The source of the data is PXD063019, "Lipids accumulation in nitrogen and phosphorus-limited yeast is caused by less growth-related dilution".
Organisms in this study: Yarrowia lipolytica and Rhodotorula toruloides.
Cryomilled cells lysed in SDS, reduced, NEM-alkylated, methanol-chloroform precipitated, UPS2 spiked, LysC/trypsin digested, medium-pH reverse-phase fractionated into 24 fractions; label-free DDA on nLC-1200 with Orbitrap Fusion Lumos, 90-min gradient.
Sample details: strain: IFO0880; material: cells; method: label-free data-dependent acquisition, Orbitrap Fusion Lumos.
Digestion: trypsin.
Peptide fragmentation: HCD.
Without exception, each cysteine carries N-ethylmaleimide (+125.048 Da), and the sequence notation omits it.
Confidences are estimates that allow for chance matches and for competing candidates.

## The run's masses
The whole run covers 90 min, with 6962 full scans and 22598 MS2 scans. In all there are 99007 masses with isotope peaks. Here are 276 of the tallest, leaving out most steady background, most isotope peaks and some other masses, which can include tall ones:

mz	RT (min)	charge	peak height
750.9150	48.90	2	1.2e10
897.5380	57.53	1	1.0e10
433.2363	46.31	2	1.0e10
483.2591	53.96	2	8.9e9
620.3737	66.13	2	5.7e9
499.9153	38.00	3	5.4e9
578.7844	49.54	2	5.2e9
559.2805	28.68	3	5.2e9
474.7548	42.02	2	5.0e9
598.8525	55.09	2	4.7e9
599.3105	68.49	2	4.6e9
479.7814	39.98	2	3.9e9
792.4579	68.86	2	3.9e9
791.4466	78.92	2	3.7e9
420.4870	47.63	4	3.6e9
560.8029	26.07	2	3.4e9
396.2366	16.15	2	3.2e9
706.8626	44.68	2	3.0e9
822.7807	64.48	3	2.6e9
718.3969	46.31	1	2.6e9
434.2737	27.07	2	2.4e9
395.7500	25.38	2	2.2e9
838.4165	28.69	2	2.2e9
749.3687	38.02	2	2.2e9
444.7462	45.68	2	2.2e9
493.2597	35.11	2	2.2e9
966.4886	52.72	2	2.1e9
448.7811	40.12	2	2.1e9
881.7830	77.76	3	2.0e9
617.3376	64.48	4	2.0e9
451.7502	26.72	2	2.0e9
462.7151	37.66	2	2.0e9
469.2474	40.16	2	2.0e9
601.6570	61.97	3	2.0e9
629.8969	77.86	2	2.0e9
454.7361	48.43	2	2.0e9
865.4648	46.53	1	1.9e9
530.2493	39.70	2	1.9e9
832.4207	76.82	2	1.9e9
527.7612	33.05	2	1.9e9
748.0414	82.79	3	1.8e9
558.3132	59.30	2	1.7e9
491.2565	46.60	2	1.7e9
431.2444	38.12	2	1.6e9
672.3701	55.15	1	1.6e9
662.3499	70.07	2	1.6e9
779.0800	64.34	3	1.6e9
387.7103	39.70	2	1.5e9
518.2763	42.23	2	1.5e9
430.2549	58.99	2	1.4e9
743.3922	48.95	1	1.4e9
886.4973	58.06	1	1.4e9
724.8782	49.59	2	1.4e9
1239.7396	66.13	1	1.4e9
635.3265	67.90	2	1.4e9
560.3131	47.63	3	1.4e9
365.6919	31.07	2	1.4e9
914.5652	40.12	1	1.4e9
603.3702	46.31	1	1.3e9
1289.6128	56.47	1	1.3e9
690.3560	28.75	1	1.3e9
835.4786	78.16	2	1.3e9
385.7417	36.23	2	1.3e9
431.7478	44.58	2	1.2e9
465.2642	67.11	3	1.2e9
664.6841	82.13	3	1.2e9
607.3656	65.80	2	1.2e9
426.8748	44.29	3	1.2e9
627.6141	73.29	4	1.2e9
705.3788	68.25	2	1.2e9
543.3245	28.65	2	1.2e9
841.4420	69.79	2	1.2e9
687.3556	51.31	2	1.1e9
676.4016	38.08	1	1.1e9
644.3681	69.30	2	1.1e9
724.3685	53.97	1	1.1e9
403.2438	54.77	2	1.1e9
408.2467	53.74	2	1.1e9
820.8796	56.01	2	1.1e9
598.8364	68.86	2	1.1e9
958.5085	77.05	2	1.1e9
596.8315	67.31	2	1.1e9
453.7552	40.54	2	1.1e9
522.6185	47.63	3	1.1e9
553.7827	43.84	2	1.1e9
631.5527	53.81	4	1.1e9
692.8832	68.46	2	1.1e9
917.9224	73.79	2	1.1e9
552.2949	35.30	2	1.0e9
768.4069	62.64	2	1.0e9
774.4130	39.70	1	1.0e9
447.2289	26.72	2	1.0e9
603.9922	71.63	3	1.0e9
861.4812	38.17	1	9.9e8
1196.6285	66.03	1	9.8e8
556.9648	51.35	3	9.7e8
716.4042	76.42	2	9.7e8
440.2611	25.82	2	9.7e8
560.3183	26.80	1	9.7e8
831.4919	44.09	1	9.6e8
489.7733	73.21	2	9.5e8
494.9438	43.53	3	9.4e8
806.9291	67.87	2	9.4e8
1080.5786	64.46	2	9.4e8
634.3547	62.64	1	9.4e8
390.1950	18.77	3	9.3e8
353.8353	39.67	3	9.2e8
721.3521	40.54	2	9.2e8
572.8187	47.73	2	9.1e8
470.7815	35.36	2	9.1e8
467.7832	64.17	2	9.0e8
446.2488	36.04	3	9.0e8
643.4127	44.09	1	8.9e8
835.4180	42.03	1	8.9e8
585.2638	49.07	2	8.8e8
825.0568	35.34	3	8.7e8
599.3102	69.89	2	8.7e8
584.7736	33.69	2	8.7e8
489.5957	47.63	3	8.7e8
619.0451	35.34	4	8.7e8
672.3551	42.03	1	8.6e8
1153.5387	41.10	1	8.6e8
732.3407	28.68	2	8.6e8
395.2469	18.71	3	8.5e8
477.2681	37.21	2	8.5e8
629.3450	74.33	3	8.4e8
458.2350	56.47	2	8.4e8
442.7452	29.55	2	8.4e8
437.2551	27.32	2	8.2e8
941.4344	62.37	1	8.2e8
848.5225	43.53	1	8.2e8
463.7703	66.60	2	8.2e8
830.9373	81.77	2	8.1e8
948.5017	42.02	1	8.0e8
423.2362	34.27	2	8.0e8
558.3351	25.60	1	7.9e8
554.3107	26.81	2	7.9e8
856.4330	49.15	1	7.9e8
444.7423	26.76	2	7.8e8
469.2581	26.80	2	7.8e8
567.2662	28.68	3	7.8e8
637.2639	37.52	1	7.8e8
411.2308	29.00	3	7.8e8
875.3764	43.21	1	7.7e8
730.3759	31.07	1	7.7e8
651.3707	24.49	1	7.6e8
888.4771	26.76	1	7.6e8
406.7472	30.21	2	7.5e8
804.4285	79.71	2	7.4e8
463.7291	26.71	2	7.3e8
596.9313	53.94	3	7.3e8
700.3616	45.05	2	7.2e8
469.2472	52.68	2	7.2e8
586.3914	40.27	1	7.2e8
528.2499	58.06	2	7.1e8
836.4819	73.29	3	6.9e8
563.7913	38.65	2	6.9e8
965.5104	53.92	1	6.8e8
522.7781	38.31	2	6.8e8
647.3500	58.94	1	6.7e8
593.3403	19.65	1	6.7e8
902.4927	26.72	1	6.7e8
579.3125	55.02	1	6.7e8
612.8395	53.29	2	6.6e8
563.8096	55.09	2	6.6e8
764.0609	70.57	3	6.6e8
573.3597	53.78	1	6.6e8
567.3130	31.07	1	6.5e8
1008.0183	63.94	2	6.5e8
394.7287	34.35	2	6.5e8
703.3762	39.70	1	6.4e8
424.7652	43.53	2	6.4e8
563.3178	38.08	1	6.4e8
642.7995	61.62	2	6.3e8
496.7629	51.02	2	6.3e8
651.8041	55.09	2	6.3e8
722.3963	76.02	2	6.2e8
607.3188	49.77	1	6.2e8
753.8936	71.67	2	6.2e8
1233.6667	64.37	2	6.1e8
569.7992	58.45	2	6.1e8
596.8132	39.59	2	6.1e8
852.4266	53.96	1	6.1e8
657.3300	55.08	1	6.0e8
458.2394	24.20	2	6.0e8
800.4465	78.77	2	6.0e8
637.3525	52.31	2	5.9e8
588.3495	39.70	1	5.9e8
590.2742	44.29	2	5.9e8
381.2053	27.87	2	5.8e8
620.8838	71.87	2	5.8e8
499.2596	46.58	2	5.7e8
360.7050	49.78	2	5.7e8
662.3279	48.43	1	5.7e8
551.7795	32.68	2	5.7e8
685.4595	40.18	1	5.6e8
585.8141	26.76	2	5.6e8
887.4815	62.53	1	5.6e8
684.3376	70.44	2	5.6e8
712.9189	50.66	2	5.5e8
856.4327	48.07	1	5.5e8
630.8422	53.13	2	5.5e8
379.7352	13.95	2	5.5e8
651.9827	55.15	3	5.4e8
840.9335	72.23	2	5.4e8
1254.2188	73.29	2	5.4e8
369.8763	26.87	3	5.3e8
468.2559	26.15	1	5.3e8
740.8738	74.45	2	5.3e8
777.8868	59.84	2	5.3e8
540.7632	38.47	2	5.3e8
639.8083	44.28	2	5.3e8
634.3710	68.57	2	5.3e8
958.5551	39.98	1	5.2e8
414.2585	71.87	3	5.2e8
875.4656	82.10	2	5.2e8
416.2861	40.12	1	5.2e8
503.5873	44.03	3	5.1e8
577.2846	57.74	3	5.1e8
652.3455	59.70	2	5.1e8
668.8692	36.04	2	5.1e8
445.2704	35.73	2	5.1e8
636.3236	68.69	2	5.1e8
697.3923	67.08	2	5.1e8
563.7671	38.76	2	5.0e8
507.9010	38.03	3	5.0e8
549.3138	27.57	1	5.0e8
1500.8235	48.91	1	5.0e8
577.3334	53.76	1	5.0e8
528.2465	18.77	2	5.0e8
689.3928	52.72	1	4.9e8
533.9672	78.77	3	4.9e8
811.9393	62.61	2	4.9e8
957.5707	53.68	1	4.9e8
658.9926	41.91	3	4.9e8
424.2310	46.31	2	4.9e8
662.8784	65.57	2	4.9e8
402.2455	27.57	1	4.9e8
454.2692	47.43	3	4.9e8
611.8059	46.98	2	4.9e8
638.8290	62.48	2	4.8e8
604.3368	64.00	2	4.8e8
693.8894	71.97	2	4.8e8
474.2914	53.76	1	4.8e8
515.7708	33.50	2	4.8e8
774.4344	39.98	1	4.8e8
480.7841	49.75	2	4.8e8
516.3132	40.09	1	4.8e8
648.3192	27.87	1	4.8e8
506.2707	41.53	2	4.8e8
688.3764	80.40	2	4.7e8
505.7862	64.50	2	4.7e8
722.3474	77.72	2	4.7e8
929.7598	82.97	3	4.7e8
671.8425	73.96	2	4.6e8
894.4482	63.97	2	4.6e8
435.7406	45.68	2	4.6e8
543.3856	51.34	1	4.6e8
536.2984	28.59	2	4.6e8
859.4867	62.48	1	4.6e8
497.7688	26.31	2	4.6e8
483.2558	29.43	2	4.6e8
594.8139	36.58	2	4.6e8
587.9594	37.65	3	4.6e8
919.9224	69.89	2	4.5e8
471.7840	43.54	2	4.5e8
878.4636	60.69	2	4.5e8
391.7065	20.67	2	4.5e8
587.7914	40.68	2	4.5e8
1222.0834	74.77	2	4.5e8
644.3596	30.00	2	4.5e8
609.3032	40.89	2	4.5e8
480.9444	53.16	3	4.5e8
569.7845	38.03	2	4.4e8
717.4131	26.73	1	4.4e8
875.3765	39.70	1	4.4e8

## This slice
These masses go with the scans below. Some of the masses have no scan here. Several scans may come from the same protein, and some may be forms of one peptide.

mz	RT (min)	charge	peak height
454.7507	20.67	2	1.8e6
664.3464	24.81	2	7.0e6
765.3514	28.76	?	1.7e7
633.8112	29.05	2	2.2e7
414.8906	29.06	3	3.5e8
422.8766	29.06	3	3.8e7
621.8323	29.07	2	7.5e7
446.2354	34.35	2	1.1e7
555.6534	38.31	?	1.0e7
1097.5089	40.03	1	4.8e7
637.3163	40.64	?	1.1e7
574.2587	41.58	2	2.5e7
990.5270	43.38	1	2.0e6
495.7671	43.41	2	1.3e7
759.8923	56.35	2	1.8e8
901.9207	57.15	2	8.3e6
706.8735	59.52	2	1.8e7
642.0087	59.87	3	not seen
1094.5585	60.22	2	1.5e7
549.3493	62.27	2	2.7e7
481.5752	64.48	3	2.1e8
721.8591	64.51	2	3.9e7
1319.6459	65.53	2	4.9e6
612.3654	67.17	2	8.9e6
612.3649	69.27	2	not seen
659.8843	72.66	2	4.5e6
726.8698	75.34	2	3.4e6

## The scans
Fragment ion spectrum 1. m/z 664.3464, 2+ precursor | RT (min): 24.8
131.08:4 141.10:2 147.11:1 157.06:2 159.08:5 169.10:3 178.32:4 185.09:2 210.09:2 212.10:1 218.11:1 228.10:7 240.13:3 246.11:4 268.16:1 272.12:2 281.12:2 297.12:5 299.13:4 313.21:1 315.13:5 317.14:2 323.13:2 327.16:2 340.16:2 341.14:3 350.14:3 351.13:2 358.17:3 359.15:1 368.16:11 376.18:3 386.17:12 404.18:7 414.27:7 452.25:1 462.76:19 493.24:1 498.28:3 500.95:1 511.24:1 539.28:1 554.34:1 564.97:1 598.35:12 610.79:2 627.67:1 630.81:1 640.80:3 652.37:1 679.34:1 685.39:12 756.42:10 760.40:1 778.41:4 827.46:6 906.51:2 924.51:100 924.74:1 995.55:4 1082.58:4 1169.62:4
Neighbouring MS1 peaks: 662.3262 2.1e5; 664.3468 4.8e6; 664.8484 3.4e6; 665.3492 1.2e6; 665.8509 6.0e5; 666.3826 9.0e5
Peak labels: 147.11: y1, 414.27: y4, 598.35: y6, 685.39: y7, 756.42: y8, 827.46: y9, 924.51: y10, 462.76: y10 2+, 995.55: y11, 498.28: y11 2+, 1082.58: y12, 1169.62: y13, 159.08: b2, 246.11: b3, 404.18: b5, 906.51: y10-H2O, 228.10: b3-H2O, 315.13: b4-H2O, 386.17: b5-H2O, 131.08: a2, 218.11: a3, 376.18: a5, 141.10: int. AP-CO, 169.10: int. AP, 185.09: int. SP, 240.13: int. APA, 268.16: int. PAV, 272.12: int. SPS, 317.14: int. ASSA, 327.16: int. SAPA, 452.25: int. PSPAV
Best candidate: SASSAPAASPSPAVK
Chance of being right: 0.99

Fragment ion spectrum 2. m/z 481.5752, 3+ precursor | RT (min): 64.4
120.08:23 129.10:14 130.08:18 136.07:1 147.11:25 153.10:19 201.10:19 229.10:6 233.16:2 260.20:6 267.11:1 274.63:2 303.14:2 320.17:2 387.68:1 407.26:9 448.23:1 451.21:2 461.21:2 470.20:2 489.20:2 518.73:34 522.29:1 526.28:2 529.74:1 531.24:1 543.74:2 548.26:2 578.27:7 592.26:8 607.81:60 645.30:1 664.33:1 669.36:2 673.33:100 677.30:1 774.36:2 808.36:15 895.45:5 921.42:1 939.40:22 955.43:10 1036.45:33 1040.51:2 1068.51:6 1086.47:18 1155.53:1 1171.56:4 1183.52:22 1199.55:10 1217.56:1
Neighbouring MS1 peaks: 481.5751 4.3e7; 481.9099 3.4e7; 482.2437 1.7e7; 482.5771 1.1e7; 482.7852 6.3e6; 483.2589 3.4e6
Peak labels: 147.11: y1, 260.20: y2, 407.26: y3, 522.29: y4, 669.36: y5, 895.45: y7, 448.23: y7 2+, 526.28: y8 2+, 607.81: y9 2+, 673.33: y10 2+, 229.10: b2, 548.26: b4, 274.63: b4 2+, 774.36: b6, 387.68: b6 2+, 921.42: b7, 461.21: b7 2+, 1036.45: b8, 518.73: b8 2+, 1183.52: b9, 592.26: b9 2+, 129.10: y1-H2O, 130.08: y1-NH3, 664.33: y10-H2O 2+, 531.24: b4-NH3, 201.10: a2, 1155.53: a9, 320.17: int. YR, 451.21: int. MYR, 489.20: int. PEFD, 120.08: imm F, 136.07: imm Y
Best candidate: PMYRPEFDFIK
Chance of being right: 0.99

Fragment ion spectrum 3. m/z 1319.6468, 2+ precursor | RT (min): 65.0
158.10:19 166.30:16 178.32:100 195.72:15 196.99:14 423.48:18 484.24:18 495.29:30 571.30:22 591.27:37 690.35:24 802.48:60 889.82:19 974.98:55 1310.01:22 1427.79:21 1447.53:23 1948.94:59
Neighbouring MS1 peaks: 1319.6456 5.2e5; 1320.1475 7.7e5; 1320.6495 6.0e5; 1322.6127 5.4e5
Peak labels: 495.29: y5, 802.48: y8, 1948.94: y19, 974.98: y19 2+, 591.27: b6, 690.35: b7
Best candidate: EVYGAAVPQDSTSEDSSLPPLPPGPK
Chance of being right: 0.60
Competing matches: none of these, 0.40

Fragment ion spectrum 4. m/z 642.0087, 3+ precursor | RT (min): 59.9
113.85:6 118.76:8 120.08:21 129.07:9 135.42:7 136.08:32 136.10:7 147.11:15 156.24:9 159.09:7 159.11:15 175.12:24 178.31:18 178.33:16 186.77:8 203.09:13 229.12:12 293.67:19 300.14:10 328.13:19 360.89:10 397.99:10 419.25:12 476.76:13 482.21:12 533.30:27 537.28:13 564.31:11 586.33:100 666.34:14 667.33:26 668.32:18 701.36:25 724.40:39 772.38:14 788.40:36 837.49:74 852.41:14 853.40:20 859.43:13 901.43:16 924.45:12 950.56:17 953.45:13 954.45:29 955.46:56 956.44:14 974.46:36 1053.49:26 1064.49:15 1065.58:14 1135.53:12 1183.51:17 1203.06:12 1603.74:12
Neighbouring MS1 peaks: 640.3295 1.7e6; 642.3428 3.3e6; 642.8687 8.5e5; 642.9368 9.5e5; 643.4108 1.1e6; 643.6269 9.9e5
Peak labels: 175.12: y1, 586.33: y5, 293.67: y5 2+, 701.36: y6, 788.40: y7, 859.43: y8, 974.46: y9, 724.40: b6, 837.49: b7, 419.25: b7 2+, 950.56: b8, 1065.58: b9, 533.30: b9 2+, 956.44: y9-H2O, 229.12: int. DL
Best candidate: LPREDLLLDASDPSVQR
Chance of being right: 0.99

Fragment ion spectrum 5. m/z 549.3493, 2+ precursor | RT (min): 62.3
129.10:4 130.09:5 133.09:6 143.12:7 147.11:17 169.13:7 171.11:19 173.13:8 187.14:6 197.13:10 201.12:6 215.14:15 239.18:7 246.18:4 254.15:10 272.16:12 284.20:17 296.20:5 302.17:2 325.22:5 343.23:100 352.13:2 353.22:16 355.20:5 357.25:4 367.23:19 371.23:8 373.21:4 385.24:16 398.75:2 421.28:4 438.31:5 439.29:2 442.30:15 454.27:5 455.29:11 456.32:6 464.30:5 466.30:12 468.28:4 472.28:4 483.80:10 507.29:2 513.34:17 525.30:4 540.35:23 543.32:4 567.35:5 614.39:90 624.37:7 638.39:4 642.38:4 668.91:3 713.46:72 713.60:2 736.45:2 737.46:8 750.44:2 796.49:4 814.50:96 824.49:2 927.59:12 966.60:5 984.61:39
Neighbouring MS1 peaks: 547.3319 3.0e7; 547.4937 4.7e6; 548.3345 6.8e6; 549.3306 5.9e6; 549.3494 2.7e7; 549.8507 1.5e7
Peak labels: 147.11: y1, 246.18: y2, 343.23: y3, 442.30: y4, 513.34: y5, 614.39: y6, 713.46: y7, 814.50: y8, 927.59: y9, 464.30: y9 2+, 984.61: y10, 171.11: b2, 284.20: b3, 385.24: b4, 129.10: y1-H2O, 130.09: y1-NH3, 325.22: y3-H2O, 796.49: y8-H2O, 398.75: y8-H2O 2+, 455.29: y9-H2O 2+, 966.60: y10-H2O, 483.80: y10-H2O 2+, 367.23: b4-H2O, 466.30: b5-H2O, 567.35: b6-H2O, 638.39: b7-H2O, 737.46: b8-H2O, 143.12: a2, 540.35: p-H2O 2+, 169.13: int. VP-CO, 173.13: int. TV-CO, 187.14: int. LT-CO, 197.13: int. VP, 201.12: int. TV, 215.14: int. LT, 254.15: int. GLT-H2O, 272.16: int. GLT, 296.20: int. VPV, 302.17: int. TVT, 371.23: int. GLTV, 373.21: int. TVTA
Best candidate: LGLTVTAVPVK
Chance of being right: 0.99

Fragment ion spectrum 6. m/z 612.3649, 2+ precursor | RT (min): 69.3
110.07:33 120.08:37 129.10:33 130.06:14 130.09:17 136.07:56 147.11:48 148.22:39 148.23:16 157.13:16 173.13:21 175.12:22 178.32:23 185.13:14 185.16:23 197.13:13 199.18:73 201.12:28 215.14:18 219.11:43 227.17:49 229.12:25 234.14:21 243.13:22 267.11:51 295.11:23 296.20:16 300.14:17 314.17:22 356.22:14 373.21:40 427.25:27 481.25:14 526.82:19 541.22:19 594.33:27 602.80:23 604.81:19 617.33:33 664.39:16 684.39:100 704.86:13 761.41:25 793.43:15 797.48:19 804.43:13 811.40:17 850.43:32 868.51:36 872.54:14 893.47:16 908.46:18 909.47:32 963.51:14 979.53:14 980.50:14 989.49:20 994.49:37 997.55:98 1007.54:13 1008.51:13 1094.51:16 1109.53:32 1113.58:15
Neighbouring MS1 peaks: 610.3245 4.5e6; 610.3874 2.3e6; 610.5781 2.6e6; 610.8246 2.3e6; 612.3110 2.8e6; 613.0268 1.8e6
Peak labels: 147.11: y1, 373.21: y3, 684.39: y6, 797.48: y7, 868.51: y8, 997.55: y9, 227.17: b2, 356.22: b3, 427.25: b4, 129.10: y1-H2O, 130.09: y1-NH3, 979.53: y9-H2O, 199.18: a2, 314.17: int. LEA
Best candidate: ILEALPTLPEK
Chance of being right: 0.99

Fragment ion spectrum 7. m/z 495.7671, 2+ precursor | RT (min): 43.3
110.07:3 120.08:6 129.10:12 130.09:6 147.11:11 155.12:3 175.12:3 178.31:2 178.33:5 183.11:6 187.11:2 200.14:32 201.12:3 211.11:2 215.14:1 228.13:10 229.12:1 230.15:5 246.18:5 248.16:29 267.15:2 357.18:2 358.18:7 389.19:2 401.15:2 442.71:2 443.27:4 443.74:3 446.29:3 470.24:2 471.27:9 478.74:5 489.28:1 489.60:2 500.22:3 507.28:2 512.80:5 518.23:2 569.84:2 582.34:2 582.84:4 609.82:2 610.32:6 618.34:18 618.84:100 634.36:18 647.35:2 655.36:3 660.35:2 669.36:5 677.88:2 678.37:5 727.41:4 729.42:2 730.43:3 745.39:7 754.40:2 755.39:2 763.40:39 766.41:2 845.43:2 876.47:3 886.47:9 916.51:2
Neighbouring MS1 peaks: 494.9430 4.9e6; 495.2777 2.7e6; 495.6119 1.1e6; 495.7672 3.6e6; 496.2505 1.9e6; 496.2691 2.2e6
Peak labels: 147.11: y1, 246.18: y2, 446.29: y4, 634.36: y6, 763.40: y7, 876.47: y8, 228.13: b2, 357.18: b3, 129.10: y1-H2O, 130.09: y1-NH3, 215.14: y4-NH3 2+, 745.39: y7-H2O, 211.11: b2-NH3, 200.14: a2, 389.19: int. GMTV
Best candidate: NLEGMTVVK
Chance of being right: 0.99

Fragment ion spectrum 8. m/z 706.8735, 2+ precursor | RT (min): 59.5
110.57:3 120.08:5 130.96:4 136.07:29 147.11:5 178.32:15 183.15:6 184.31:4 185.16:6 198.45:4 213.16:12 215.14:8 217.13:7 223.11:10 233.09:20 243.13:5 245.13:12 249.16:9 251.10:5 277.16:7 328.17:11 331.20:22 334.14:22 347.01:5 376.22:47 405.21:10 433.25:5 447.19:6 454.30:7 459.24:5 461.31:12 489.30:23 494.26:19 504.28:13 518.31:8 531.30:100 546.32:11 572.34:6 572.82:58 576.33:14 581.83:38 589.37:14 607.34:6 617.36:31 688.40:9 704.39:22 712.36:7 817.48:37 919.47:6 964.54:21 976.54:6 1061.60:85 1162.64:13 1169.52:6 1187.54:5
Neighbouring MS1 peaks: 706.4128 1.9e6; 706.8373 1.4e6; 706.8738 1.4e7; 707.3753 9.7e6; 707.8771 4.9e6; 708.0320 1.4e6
Peak labels: 147.11: y1, 489.30: y5, 576.33: y6, 704.39: y7, 817.48: y8, 964.54: y9, 1061.60: y10, 531.30: y10 2+, 1162.64: y11, 581.83: y11 2+, 251.10: b2, 572.82: y11-H2O 2+, 233.09: b2-H2O, 334.14: b3-H2O, 223.11: a2, 217.13: int. PF-CO, 245.13: int. PF, 120.08: imm F, 136.07: imm Y
Best candidate: YSTPFLQSTGAIK
Chance of being right: 0.99

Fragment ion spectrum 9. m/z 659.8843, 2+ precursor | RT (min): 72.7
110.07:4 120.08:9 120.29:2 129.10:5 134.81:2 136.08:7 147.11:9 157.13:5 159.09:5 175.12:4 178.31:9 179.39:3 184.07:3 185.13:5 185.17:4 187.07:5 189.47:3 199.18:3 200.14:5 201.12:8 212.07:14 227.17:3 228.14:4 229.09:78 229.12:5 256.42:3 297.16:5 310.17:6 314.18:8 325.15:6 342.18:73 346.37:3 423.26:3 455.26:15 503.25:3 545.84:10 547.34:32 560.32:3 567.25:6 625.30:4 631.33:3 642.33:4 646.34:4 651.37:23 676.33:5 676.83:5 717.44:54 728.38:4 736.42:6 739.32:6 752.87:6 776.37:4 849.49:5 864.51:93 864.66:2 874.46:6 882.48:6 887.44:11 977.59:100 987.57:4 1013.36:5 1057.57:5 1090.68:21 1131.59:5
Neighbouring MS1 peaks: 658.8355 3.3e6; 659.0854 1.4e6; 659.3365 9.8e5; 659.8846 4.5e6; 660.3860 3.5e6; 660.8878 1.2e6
Peak labels: 147.11: y1, 547.34: y4, 717.44: y6, 864.51: y7, 977.59: y8, 1090.68: y9, 545.84: y9 2+, 229.09: b2, 342.18: b3, 455.26: b4, 129.10: y1-H2O, 212.07: b2-NH3, 325.15: b3-NH3, 642.33: b6-NH3, 314.18: a3, 651.37: p-NH3 2+, 199.18: int. IL-CO, 200.14: int. NI-CO, 227.17: int. IL, 228.14: int. NI, 120.08: imm F
Best candidate: NNILFGLPFRK
Chance of being right: 0.99

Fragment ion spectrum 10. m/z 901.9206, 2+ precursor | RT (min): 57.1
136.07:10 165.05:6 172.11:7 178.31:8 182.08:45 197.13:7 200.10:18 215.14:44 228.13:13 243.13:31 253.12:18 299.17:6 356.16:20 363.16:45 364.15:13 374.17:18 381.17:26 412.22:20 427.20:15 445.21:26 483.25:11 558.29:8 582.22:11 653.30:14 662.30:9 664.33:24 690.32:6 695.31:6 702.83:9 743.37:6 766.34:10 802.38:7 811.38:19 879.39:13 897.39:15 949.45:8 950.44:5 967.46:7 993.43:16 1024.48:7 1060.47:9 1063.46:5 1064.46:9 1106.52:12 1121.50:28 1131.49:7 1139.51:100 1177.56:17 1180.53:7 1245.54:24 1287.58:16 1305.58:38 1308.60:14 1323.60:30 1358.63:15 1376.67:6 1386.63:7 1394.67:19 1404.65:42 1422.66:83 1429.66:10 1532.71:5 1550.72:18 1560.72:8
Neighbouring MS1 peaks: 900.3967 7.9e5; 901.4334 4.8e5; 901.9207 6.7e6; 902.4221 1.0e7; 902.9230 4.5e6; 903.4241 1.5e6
Peak labels: 182.08: y1, 253.12: y2, 381.17: y3, 664.33: y6, 1060.47: y10, 1131.49: y11, 1245.54: y12, 1358.63: y13, 1429.66: y14, 1560.72: y15, 243.13: b2, 374.17: b3, 445.21: b4, 558.29: b5, 743.37: b7, 967.46: b9, 1024.48: b10, 1139.51: b11, 1323.60: b13, 662.30: b13 2+, 1422.66: b14, 1550.72: b15, 811.38: b16 2+, 363.16: y3-H2O, 364.15: y3-NH3, 356.16: b3-H2O, 427.20: b4-H2O, 949.45: b9-H2O, 950.44: b9-NH3, 1121.50: b11-H2O, 1305.58: b13-H2O, 653.30: b13-H2O 2+, 1404.65: b14-H2O, 702.83: b14-H2O 2+, 1532.71: b15-H2O, 802.38: b16-H2O 2+, 215.14: a2, 1394.67: a14, 172.11: int. QA-CO, 200.10: int. QA, 228.13: int. LN, 299.17: int. ALN, 412.22: int. PSVQ, 483.25: int. PSVQA, 136.07: imm Y
Best candidate: EIMALNASHGDPSVQAY
Chance of being right: 0.99

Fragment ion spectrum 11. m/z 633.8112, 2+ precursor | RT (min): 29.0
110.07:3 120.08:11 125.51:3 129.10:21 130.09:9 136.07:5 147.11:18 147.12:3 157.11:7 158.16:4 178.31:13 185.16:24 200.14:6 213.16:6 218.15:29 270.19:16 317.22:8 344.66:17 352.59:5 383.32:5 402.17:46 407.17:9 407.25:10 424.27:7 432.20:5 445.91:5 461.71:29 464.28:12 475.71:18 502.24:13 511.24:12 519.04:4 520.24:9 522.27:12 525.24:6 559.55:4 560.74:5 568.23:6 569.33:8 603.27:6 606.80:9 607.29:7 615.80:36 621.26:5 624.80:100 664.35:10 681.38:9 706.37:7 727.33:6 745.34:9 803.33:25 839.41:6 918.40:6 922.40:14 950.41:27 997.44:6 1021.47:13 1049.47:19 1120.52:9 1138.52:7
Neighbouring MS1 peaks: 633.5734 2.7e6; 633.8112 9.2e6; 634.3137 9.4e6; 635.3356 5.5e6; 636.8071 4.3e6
Peak labels: 147.11: y1, 218.15: y2, 317.22: y3, 464.28: y4, 603.27: y5, 745.34: y7, 997.44: y9, 270.19: b2, 407.25: b3, 522.27: b4, 664.35: b6, 803.33: b7, 402.17: b7 2+, 950.41: b8, 475.71: b8 2+, 1049.47: b9, 525.24: b9 2+, 1120.52: b10, 129.10: y1-H2O, 130.09: y1-NH3, 200.14: y2-H2O, 727.33: y7-H2O, 922.40: a8, 1021.47: a9, 624.80: p-H2O 2+, 110.07: imm H, 120.08: imm F
Best candidate: RIHDAADFVAK + an aluminium ion in place of three protons (+23.958 Da) (site open)
Chance of being right: 0.90

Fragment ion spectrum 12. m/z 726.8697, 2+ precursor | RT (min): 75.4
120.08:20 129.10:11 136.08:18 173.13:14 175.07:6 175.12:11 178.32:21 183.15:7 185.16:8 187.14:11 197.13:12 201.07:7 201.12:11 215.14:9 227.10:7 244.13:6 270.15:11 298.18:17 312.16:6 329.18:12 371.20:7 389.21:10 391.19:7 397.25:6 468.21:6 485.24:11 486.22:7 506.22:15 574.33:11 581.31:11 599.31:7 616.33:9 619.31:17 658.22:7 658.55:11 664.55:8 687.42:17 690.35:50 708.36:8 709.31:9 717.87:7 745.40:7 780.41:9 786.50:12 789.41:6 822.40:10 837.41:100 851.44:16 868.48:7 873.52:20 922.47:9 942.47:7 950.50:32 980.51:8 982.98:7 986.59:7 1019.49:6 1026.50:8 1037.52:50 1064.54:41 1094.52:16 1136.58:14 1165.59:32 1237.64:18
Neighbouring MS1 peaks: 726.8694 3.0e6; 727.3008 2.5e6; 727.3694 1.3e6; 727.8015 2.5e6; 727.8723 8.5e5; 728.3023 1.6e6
Peak labels: 175.12: y1, 391.19: y3, 506.22: y4, 619.31: y5, 690.35: y6, 837.41: y7, 950.50: y8, 1064.54: y9, 1165.59: y10, 175.07: b2, 389.21: b4, 616.33: b6, 270.15: b3-H2O, 371.20: b4-H2O, 485.24: b5-H2O, 486.22: b5-NH3, 599.31: b6-NH3, 745.40: b7-H2O, 717.87: p-H2O 2+, 173.13: int. SL-CO, 187.14: int. LT-CO, 197.13: int. LT-H2O, 201.12: int. SL, 215.14: int. LT, 329.18: int. LTN, 120.08: imm F
Best candidate: SSLTNLFAIDSER
Chance of being right: 0.99

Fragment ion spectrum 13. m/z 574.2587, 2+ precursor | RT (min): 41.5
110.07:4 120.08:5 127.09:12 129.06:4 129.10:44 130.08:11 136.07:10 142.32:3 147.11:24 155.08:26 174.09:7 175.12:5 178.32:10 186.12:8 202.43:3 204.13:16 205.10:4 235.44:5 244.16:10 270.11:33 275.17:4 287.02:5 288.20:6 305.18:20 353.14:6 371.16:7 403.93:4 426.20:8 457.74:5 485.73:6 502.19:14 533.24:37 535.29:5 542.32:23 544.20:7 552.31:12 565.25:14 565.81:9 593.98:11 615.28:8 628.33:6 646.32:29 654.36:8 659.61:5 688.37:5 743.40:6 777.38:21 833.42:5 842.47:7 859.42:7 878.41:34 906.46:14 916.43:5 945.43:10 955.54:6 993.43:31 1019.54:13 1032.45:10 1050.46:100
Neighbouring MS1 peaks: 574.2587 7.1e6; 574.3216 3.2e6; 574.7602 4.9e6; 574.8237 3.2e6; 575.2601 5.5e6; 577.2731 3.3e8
Peak labels: 147.11: y1, 204.13: y2, 305.18: y3, 533.24: y4, 646.32: y5, 878.41: y7, 993.43: y8, 1050.46: y9, 155.08: b2, 270.11: b3, 371.16: b4, 502.19: b5, 615.28: b6, 129.10: y1-H2O, 130.08: y1-NH3, 186.12: y2-H2O, 1032.45: y9-H2O, 353.14: b4-H2O, 127.09: a2, 565.25: p-H2O 2+
Best candidate: PGDTMICTGK
Chance of being right: 0.99

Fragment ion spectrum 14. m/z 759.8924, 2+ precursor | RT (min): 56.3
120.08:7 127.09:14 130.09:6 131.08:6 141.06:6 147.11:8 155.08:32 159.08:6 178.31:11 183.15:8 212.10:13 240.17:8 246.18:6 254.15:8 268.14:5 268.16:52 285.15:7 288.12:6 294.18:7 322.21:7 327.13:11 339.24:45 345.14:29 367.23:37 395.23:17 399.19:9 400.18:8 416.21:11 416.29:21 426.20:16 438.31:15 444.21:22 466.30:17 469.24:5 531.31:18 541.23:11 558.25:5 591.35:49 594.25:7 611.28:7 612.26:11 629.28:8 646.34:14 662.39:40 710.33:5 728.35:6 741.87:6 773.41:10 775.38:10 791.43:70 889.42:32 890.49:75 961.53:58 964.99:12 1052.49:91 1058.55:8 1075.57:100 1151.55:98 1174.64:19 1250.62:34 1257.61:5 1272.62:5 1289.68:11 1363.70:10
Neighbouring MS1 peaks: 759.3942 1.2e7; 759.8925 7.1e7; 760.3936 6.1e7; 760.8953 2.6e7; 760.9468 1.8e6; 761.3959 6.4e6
Peak labels: 147.11: y1, 294.18: y2, 395.23: y3, 591.35: y5, 662.39: y6, 791.43: y7, 890.49: y8, 961.53: y9, 1075.57: y10, 1174.64: y11, 1289.68: y12, 159.08: b2, 345.14: b4, 444.21: b5, 558.25: b6, 629.28: b7, 728.35: b8, 130.09: y1-NH3, 773.41: y7-H2O, 1058.55: y10-NH3, 141.06: b2-H2O, 212.10: b3-H2O, 327.13: b4-H2O, 426.20: b5-H2O, 541.23: b6-NH3, 611.28: b7-H2O, 612.26: b7-NH3, 131.08: a2, 416.21: a5, 268.16: int. APV, 285.15: int. VNA, 288.12: int. TAD, 400.18: int. ADVN, 120.08: imm F
Best candidate: GTADVNAVEAPVTFK
Chance of being right: 0.99

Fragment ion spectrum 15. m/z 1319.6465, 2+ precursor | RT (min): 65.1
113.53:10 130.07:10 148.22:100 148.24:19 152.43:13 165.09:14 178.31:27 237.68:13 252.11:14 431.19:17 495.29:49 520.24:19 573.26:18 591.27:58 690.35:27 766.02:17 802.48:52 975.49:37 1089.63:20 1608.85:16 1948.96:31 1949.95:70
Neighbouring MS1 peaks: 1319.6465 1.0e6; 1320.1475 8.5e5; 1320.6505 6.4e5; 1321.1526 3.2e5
Peak labels: 495.29: y5, 802.48: y8, 1089.63: y11, 1948.96: y19, 520.24: b5, 591.27: b6, 690.35: b7, 431.19: b4-H2O, 573.26: b6-H2O
Best candidate: EVYGAAVPQDSTSEDSSLPPLPPGPK
Chance of being right: 0.60
Competing matches: none of these, 0.40

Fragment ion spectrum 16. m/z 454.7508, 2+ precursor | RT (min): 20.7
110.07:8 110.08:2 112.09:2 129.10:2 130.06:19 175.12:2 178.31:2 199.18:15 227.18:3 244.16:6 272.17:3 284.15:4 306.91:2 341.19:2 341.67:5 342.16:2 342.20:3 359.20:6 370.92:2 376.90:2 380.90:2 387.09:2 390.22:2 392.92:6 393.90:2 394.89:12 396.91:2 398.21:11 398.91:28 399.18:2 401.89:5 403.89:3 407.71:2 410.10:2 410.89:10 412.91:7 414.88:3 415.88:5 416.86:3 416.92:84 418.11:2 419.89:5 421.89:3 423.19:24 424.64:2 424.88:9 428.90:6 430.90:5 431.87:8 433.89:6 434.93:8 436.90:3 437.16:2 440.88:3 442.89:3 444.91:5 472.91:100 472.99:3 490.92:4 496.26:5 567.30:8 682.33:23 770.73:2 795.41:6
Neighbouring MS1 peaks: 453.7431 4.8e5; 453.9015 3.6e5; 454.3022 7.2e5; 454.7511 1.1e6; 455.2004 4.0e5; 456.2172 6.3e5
Peak labels: no ion series assigned
Best candidate: none found

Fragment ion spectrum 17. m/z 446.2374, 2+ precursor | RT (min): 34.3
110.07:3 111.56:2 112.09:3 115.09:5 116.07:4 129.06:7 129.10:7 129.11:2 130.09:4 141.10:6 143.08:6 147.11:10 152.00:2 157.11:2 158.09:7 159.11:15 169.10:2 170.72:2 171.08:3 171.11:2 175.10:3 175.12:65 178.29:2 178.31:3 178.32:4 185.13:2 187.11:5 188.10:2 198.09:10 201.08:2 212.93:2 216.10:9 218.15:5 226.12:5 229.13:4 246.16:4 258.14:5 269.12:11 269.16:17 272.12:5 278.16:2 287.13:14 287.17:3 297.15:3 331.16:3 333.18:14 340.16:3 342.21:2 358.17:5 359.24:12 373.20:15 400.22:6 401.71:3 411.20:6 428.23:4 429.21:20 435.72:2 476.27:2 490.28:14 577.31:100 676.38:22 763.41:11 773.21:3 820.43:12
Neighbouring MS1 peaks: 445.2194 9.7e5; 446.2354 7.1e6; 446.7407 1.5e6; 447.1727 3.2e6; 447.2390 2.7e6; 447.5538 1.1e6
Peak labels: 175.12: y1, 246.16: y2, 359.24: y3, 490.28: y4, 577.31: y5, 676.38: y6, 763.41: y7, 820.43: y8, 129.06: b2, 216.10: b3, 157.11: y1-H2O, 158.09: y1-NH3, 229.13: y2-NH3, 342.21: y3-NH3, 373.20: y7-H2O 2+, 401.71: y8-H2O 2+, 198.09: b3-H2O, 297.15: b4-H2O, 188.10: a3, 159.11: int. SV-CO, 169.10: int. SV-H2O, 185.13: int. LA, 187.11: int. SV, 331.16: int. GSVS, 112.09: imm R-NH3, 129.11: imm R
Best candidate: AGSVSMLAR
Chance of being right: 0.99

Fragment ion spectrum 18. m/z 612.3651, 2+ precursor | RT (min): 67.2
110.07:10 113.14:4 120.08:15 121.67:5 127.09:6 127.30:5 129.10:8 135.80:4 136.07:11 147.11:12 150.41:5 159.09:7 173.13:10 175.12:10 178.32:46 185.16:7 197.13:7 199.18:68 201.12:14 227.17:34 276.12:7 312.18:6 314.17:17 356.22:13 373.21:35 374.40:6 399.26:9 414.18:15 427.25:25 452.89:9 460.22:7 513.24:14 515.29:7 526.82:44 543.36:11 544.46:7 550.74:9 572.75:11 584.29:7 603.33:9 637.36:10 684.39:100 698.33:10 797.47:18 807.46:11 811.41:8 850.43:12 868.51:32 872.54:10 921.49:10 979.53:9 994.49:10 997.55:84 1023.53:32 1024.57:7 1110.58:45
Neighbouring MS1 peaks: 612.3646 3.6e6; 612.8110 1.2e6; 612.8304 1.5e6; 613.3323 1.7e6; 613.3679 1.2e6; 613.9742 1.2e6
The same precursor as scan 6, but 2 min earlier. Recurring here: scan 6's b3, b4, y1, y3, y6, y7, y8 and y9.
Peak labels: 147.11: y1, 373.21: y3, 684.39: y6, 797.47: y7, 868.51: y8, 997.55: y9, 227.17: b2, 356.22: b3, 427.25: b4, 129.10: y1-H2O, 979.53: y9-H2O, 199.18: a2, 399.26: a4, 314.17: int. LEA
Best candidate: ILEALPTLPEK
Chance of being right: 0.99

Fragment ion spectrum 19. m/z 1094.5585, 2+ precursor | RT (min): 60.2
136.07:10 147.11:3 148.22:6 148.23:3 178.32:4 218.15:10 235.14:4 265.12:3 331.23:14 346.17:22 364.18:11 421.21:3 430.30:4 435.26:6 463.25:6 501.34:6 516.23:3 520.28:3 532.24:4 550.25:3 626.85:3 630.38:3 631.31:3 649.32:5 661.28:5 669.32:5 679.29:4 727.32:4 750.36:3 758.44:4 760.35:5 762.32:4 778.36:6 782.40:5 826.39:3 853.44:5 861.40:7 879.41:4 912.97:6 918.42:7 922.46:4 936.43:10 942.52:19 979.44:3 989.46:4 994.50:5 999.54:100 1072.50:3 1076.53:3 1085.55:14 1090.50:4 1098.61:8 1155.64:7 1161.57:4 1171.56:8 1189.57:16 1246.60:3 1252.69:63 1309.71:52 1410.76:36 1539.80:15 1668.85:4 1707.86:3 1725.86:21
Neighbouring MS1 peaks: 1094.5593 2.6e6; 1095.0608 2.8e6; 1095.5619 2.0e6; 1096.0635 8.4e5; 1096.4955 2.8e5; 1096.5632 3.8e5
Peak labels: 147.11: y1, 218.15: y2, 331.23: y3, 430.30: y4, 501.34: y5, 630.38: y6, 758.44: y8, 942.52: y10, 999.54: y11, 1098.61: y12, 1155.64: y13, 1252.69: y14, 626.85: y14 2+, 1309.71: y15, 1410.76: y16, 1539.80: y17, 1668.85: y18, 1725.86: y19, 912.97: y20 2+, 994.50: y21 2+, 364.18: b3, 463.25: b4, 520.28: b5, 649.32: b6, 778.36: b7, 879.41: b8, 936.43: b9, 1090.50: b11, 1189.57: b12, 1246.60: b13, 1707.86: y19-H2O, 346.17: b3-H2O, 631.31: b6-H2O, 760.35: b7-H2O, 861.40: b8-H2O, 918.42: b9-H2O, 1072.50: b11-H2O, 1171.56: b12-H2O, 435.26: a4, 1161.57: a12, 1085.55: p-H2O 2+, 265.12: int. TY, 421.21: int. TYVG, 136.07: imm Y
Best candidate: VTYVGEETGPGVGPSGAEAVLAK
Chance of being right: 0.99

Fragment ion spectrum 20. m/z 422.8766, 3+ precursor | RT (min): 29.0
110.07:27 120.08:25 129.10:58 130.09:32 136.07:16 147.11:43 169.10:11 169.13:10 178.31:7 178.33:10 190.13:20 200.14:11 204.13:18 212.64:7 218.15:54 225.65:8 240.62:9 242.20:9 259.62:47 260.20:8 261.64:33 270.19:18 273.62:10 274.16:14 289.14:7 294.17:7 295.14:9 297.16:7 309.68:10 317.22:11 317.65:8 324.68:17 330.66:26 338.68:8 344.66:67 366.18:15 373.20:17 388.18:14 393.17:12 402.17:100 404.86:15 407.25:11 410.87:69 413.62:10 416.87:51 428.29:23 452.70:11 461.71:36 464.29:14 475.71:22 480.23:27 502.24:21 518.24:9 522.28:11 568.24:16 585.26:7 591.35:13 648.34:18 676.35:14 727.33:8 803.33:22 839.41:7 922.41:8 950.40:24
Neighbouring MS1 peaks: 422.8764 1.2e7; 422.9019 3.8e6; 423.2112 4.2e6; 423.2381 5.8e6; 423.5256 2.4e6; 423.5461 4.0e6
The same neutral mass as scan 11, in a different charge state and at about the same time. The peaks in common include that scan's b7, b7 2+, b8, b8 2+, y1, y2, y3 and y4.
Peak labels: 147.11: y1, 218.15: y2, 317.22: y3, 464.29: y4, 270.19: b2, 407.25: b3, 204.13: b3 2+, 522.28: b4, 261.64: b4 2+, 297.16: b5 2+, 803.33: b7, 402.17: b7 2+, 950.40: b8, 475.71: b8 2+, 129.10: y1-H2O, 130.09: y1-NH3, 200.14: y2-H2O, 585.26: y5-H2O, 727.33: y7-H2O, 393.17: b7-H2O 2+, 242.20: a2, 922.41: a8, 416.87: p-H2O 3+, 366.18: int. IHD, 110.07: imm H, 120.08: imm F
Best candidate: RIHDAADFVAK with an aluminium ion in place of three protons (+23.958 Da); the site is not settled
Chance of being right: 0.90

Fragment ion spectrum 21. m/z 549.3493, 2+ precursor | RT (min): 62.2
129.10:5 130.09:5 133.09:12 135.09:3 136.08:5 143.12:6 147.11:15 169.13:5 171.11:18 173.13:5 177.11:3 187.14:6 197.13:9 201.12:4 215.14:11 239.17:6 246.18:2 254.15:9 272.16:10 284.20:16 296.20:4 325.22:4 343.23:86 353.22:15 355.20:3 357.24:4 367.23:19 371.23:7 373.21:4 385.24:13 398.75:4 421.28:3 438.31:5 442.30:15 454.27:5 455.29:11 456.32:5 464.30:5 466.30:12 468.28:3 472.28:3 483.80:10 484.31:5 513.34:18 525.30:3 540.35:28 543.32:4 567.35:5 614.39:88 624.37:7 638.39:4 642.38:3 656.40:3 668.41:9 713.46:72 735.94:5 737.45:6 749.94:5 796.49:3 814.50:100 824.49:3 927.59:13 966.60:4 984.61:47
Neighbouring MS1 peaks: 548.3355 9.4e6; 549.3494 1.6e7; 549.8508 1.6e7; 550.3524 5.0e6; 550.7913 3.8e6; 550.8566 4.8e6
The same precursor as scan 5 and at about the same time. Shared peaks include that scan's y4, y5, y6, y7, y8, y9, y9 2+ and y10.
Peak labels: 147.11: y1, 246.18: y2, 343.23: y3, 442.30: y4, 513.34: y5, 614.39: y6, 713.46: y7, 814.50: y8, 927.59: y9, 464.30: y9 2+, 984.61: y10, 171.11: b2, 284.20: b3, 385.24: b4, 484.31: b5, 656.40: b7, 129.10: y1-H2O, 130.09: y1-NH3, 325.22: y3-H2O, 796.49: y8-H2O, 398.75: y8-H2O 2+, 455.29: y9-H2O 2+, 966.60: y10-H2O, 483.80: y10-H2O 2+, 367.23: b4-H2O, 466.30: b5-H2O, 567.35: b6-H2O, 638.39: b7-H2O, 737.45: b8-H2O, 143.12: a2, 456.32: a5, 540.35: p-H2O 2+, 169.13: int. VP-CO, 173.13: int. TV-CO, 187.14: int. LT-CO, 197.13: int. VP, 201.12: int. TV, 215.14: int. LT, 254.15: int. GLT-H2O, 272.16: int. GLT, 296.20: int. VPV, 371.23: int. GLTV, 373.21: int. TVTA
Best candidate: LGLTVTAVPVK
Chance of being right: 0.99

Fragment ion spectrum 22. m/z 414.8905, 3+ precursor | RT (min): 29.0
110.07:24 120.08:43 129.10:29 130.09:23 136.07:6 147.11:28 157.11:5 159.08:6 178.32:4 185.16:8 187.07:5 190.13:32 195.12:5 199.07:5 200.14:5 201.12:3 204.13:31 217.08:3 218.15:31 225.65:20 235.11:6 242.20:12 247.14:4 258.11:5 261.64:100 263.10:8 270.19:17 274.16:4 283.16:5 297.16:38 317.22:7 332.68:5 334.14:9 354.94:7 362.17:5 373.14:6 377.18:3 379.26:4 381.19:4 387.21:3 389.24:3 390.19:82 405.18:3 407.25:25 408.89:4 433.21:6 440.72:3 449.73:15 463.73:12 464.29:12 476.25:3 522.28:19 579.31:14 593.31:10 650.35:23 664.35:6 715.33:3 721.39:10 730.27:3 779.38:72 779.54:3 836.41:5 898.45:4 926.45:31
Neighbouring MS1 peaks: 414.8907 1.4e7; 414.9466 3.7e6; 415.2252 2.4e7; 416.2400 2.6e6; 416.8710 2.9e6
Relative to scan 11, this peptide measures about 23.96 Da lighter. Recurring here: that scan's b2, b3, b4, b6, y1, y2, y3 and y4. Moved by the same mass, divided by the ion's charge: that scan's b7 to 779.38, b7 2+ to 390.19, b8 to 926.45, b8 2+ to 463.73, y5 to 579.31.
Peak labels: 147.11: y1, 218.15: y2, 317.22: y3, 464.29: y4, 579.31: y5, 650.35: y6, 721.39: y7, 836.41: y8, 270.19: b2, 407.25: b3, 204.13: b3 2+, 522.28: b4, 261.64: b4 2+, 593.31: b5, 297.16: b5 2+, 664.35: b6, 332.68: b6 2+, 779.38: b7, 390.19: b7 2+, 926.45: b8, 463.73: b8 2+, 129.10: y1-H2O, 130.09: y1-NH3, 200.14: y2-H2O, 201.12: y2-NH3, 389.24: b3-H2O, 195.12: b3-H2O 2+, 381.19: b7-H2O 2+, 242.20: a2, 379.26: a3, 898.45: a8, 408.89: p-H2O 3+, 159.08: int. DA-CO, 187.07: int. DA, 235.11: int. DF-CO, 247.14: int. FV, 258.11: int. DAA, 263.10: int. DF, 334.14: int. ADF, 362.17: int. DFV, 405.18: int. AADF, 433.21: int. ADFV, 110.07: imm H, 120.08: imm F
Best candidate: RIHDAADFVAK
Chance of being right: 0.99

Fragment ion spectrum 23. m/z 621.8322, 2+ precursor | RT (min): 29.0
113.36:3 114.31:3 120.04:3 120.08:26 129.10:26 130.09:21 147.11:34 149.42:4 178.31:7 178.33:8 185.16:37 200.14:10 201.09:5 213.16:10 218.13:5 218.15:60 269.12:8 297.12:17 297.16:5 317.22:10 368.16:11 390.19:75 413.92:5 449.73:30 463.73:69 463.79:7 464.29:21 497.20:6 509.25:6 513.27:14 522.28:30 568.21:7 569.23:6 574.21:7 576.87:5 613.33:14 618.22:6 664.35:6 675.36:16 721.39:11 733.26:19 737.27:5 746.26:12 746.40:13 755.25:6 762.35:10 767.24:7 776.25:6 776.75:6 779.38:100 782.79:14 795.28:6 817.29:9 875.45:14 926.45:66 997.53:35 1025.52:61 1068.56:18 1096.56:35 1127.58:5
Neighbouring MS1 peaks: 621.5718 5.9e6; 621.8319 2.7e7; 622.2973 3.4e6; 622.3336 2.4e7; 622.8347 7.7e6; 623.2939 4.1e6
The same neutral mass as scan 22, at another charge and at about the same time. The peaks in common include that scan's b7 2+, b8, b8 2+, y1, y2, y3, y4 and y7.
Peak labels: 147.11: y1, 218.15: y2, 317.22: y3, 464.29: y4, 721.39: y7, 522.28: b4, 297.16: b5 2+, 664.35: b6, 779.38: b7, 390.19: b7 2+, 926.45: b8, 463.73: b8 2+, 1025.52: b9, 513.27: b9 2+, 1096.56: b10, 129.10: y1-H2O, 130.09: y1-NH3, 200.14: y2-H2O, 1068.56: y10-H2O, 762.35: b7-NH3, 997.53: a9, 613.33: p-NH3 2+, 120.08: imm F
Best candidate: RIHDAADFVAK
Chance of being right: 0.99

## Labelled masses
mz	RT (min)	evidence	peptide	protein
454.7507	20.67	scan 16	unknown	-
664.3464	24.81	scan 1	SASSAPAASPSPAVK	BY PROTMAP: gi|342320655|gb|EGU12594.1| putative ER organization and biogenesis-related protein [Rhodotorula glutinis ATCC 204091] (A0A0K3C648)
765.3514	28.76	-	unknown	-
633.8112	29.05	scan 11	RIHDAADFVAK and an aluminium ion in place of three protons (+23.958 Da), position not fixed by the fragments	UROD/MetE-like protein (A0A2T0AD11)
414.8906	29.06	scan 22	RIHDAADFVAK	UROD/MetE-like protein (A0A2T0AD11)
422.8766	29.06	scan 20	RIHDAADFVAK with an aluminium ion in place of three protons (+23.958 Da) (unlocalised)	UROD/MetE-like protein (A0A2T0AD11)
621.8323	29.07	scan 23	RIHDAADFVAK	UROD/MetE-like protein (A0A2T0AD11)
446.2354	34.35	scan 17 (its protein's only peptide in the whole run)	AGSVSMLAR	Protein kinase domain-containing protein (A0A0K3CQ70) (rests on one peptide)
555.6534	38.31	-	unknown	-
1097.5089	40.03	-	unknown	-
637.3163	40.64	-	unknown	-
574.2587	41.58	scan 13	PGDTMICTGK	UROD/MetE-like protein (A0A2T0AD11)
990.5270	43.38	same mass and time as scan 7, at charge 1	NLEGMTVVK	UROD/MetE-like protein (A0A2T0AD11)
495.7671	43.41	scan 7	NLEGMTVVK	UROD/MetE-like protein (A0A2T0AD11)
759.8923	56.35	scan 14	GTADVNAVEAPVTFK	BY PROTMAP: gi|749841510|gb|KIJ16536.1| L-arabinose isomerase [Paxillus involutus ATCC 200175] (A0A0K3CCZ6)
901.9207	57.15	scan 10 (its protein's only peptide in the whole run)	EIMALNASHGDPSVQAY	Uncharacterized protein (A0A2S9ZVU3) (rests on one peptide)
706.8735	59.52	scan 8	YSTPFLQSTGAIK	BY PROTMAP: gi|749841510|gb|KIJ16536.1| L-arabinose isomerase [Paxillus involutus ATCC 200175] (A0A0K3CCZ6)
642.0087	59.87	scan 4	LPREDLLLDASDPSVQR	AAA domain (Dynein-related subfamily)-domain containing protein (A0A2T0A2P8)
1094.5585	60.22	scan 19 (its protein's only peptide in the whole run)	VTYVGEETGPGVGPSGAEAVLAK	Putative peroxiredoxin (A0A511KC12) (rests on one peptide)
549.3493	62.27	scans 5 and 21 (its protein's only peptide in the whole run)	LGLTVTAVPVK	ribonuclease Z (A0A2T0A267) (rests on one peptide)
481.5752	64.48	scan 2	PMYRPEFDFIK	UROD/MetE-like protein (A0A2T0AD11)
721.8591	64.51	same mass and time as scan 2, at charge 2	PMYRPEFDFIK	UROD/MetE-like protein (A0A2T0AD11)
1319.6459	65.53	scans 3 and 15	EVYGAAVPQDSTSEDSSLPPLPPGPK (uncertain)	BY PROTMAP: gi|472587860|gb|EMS25356.1| CORD and CS domain containing protein [Rhodosporidium toruloides NP11] gi|647401638|emb|CDR48015.1| RHTO0S15e05006g1_1 [Rhodosporidium toruloides] (A0A0K3CLK2), if the peptide is right
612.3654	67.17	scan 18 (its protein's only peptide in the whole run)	ILEALPTLPEK	BY PROTMAP: gi|472586208|gb|EMS23736.1| translation Initiation factor eIF-4e [Rhodosporidium toruloides NP11] gi|647397706|emb|CDR40942.1| RHTO0S05e09362g1_1 [Rhodosporidium toruloides] (A0A0K3CSQ7) (rests on one peptide)
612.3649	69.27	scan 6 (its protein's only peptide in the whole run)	ILEALPTLPEK	BY PROTMAP: gi|472586208|gb|EMS23736.1| translation Initiation factor eIF-4e [Rhodosporidium toruloides NP11] gi|647397706|emb|CDR40942.1| RHTO0S05e09362g1_1 [Rhodosporidium toruloides] (A0A0K3CSQ7) (rests on one peptide)
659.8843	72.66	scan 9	NNILFGLPFRK	ATP-binding cassette transporter (A0A2T0ABQ6)
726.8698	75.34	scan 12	SSLTNLFAIDSER	ATP-binding cassette transporter (A0A2T0ABQ6)

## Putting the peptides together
- Scans 2, 7, 11, 13, 20, 22 and 23: 4 peptides of UROD/MetE-like protein (AAT19DRAFT_12920, A0A2T0AD11). These scans cover residues 80-88, 113-122, 128-138 and 333-343 of its 396 residues.
- Scans 8 and 14: 2 peptides of BY PROTMAP: gi|749841510|gb|KIJ16536.1| L-arabinose isomerase [Paxillus involutus ATCC 200175] (FGENESH: predicted gene_2.76, A0A0K3CCZ6). These scans cover residues 7-21 and 309-321 of its 548 residues.
- Scans 9 and 12: 2 peptides of ATP-binding cassette transporter (AAT19DRAFT_14463, A0A2T0ABQ6). These scans cover residues 452-464 and 835-845 of its 1722 residues.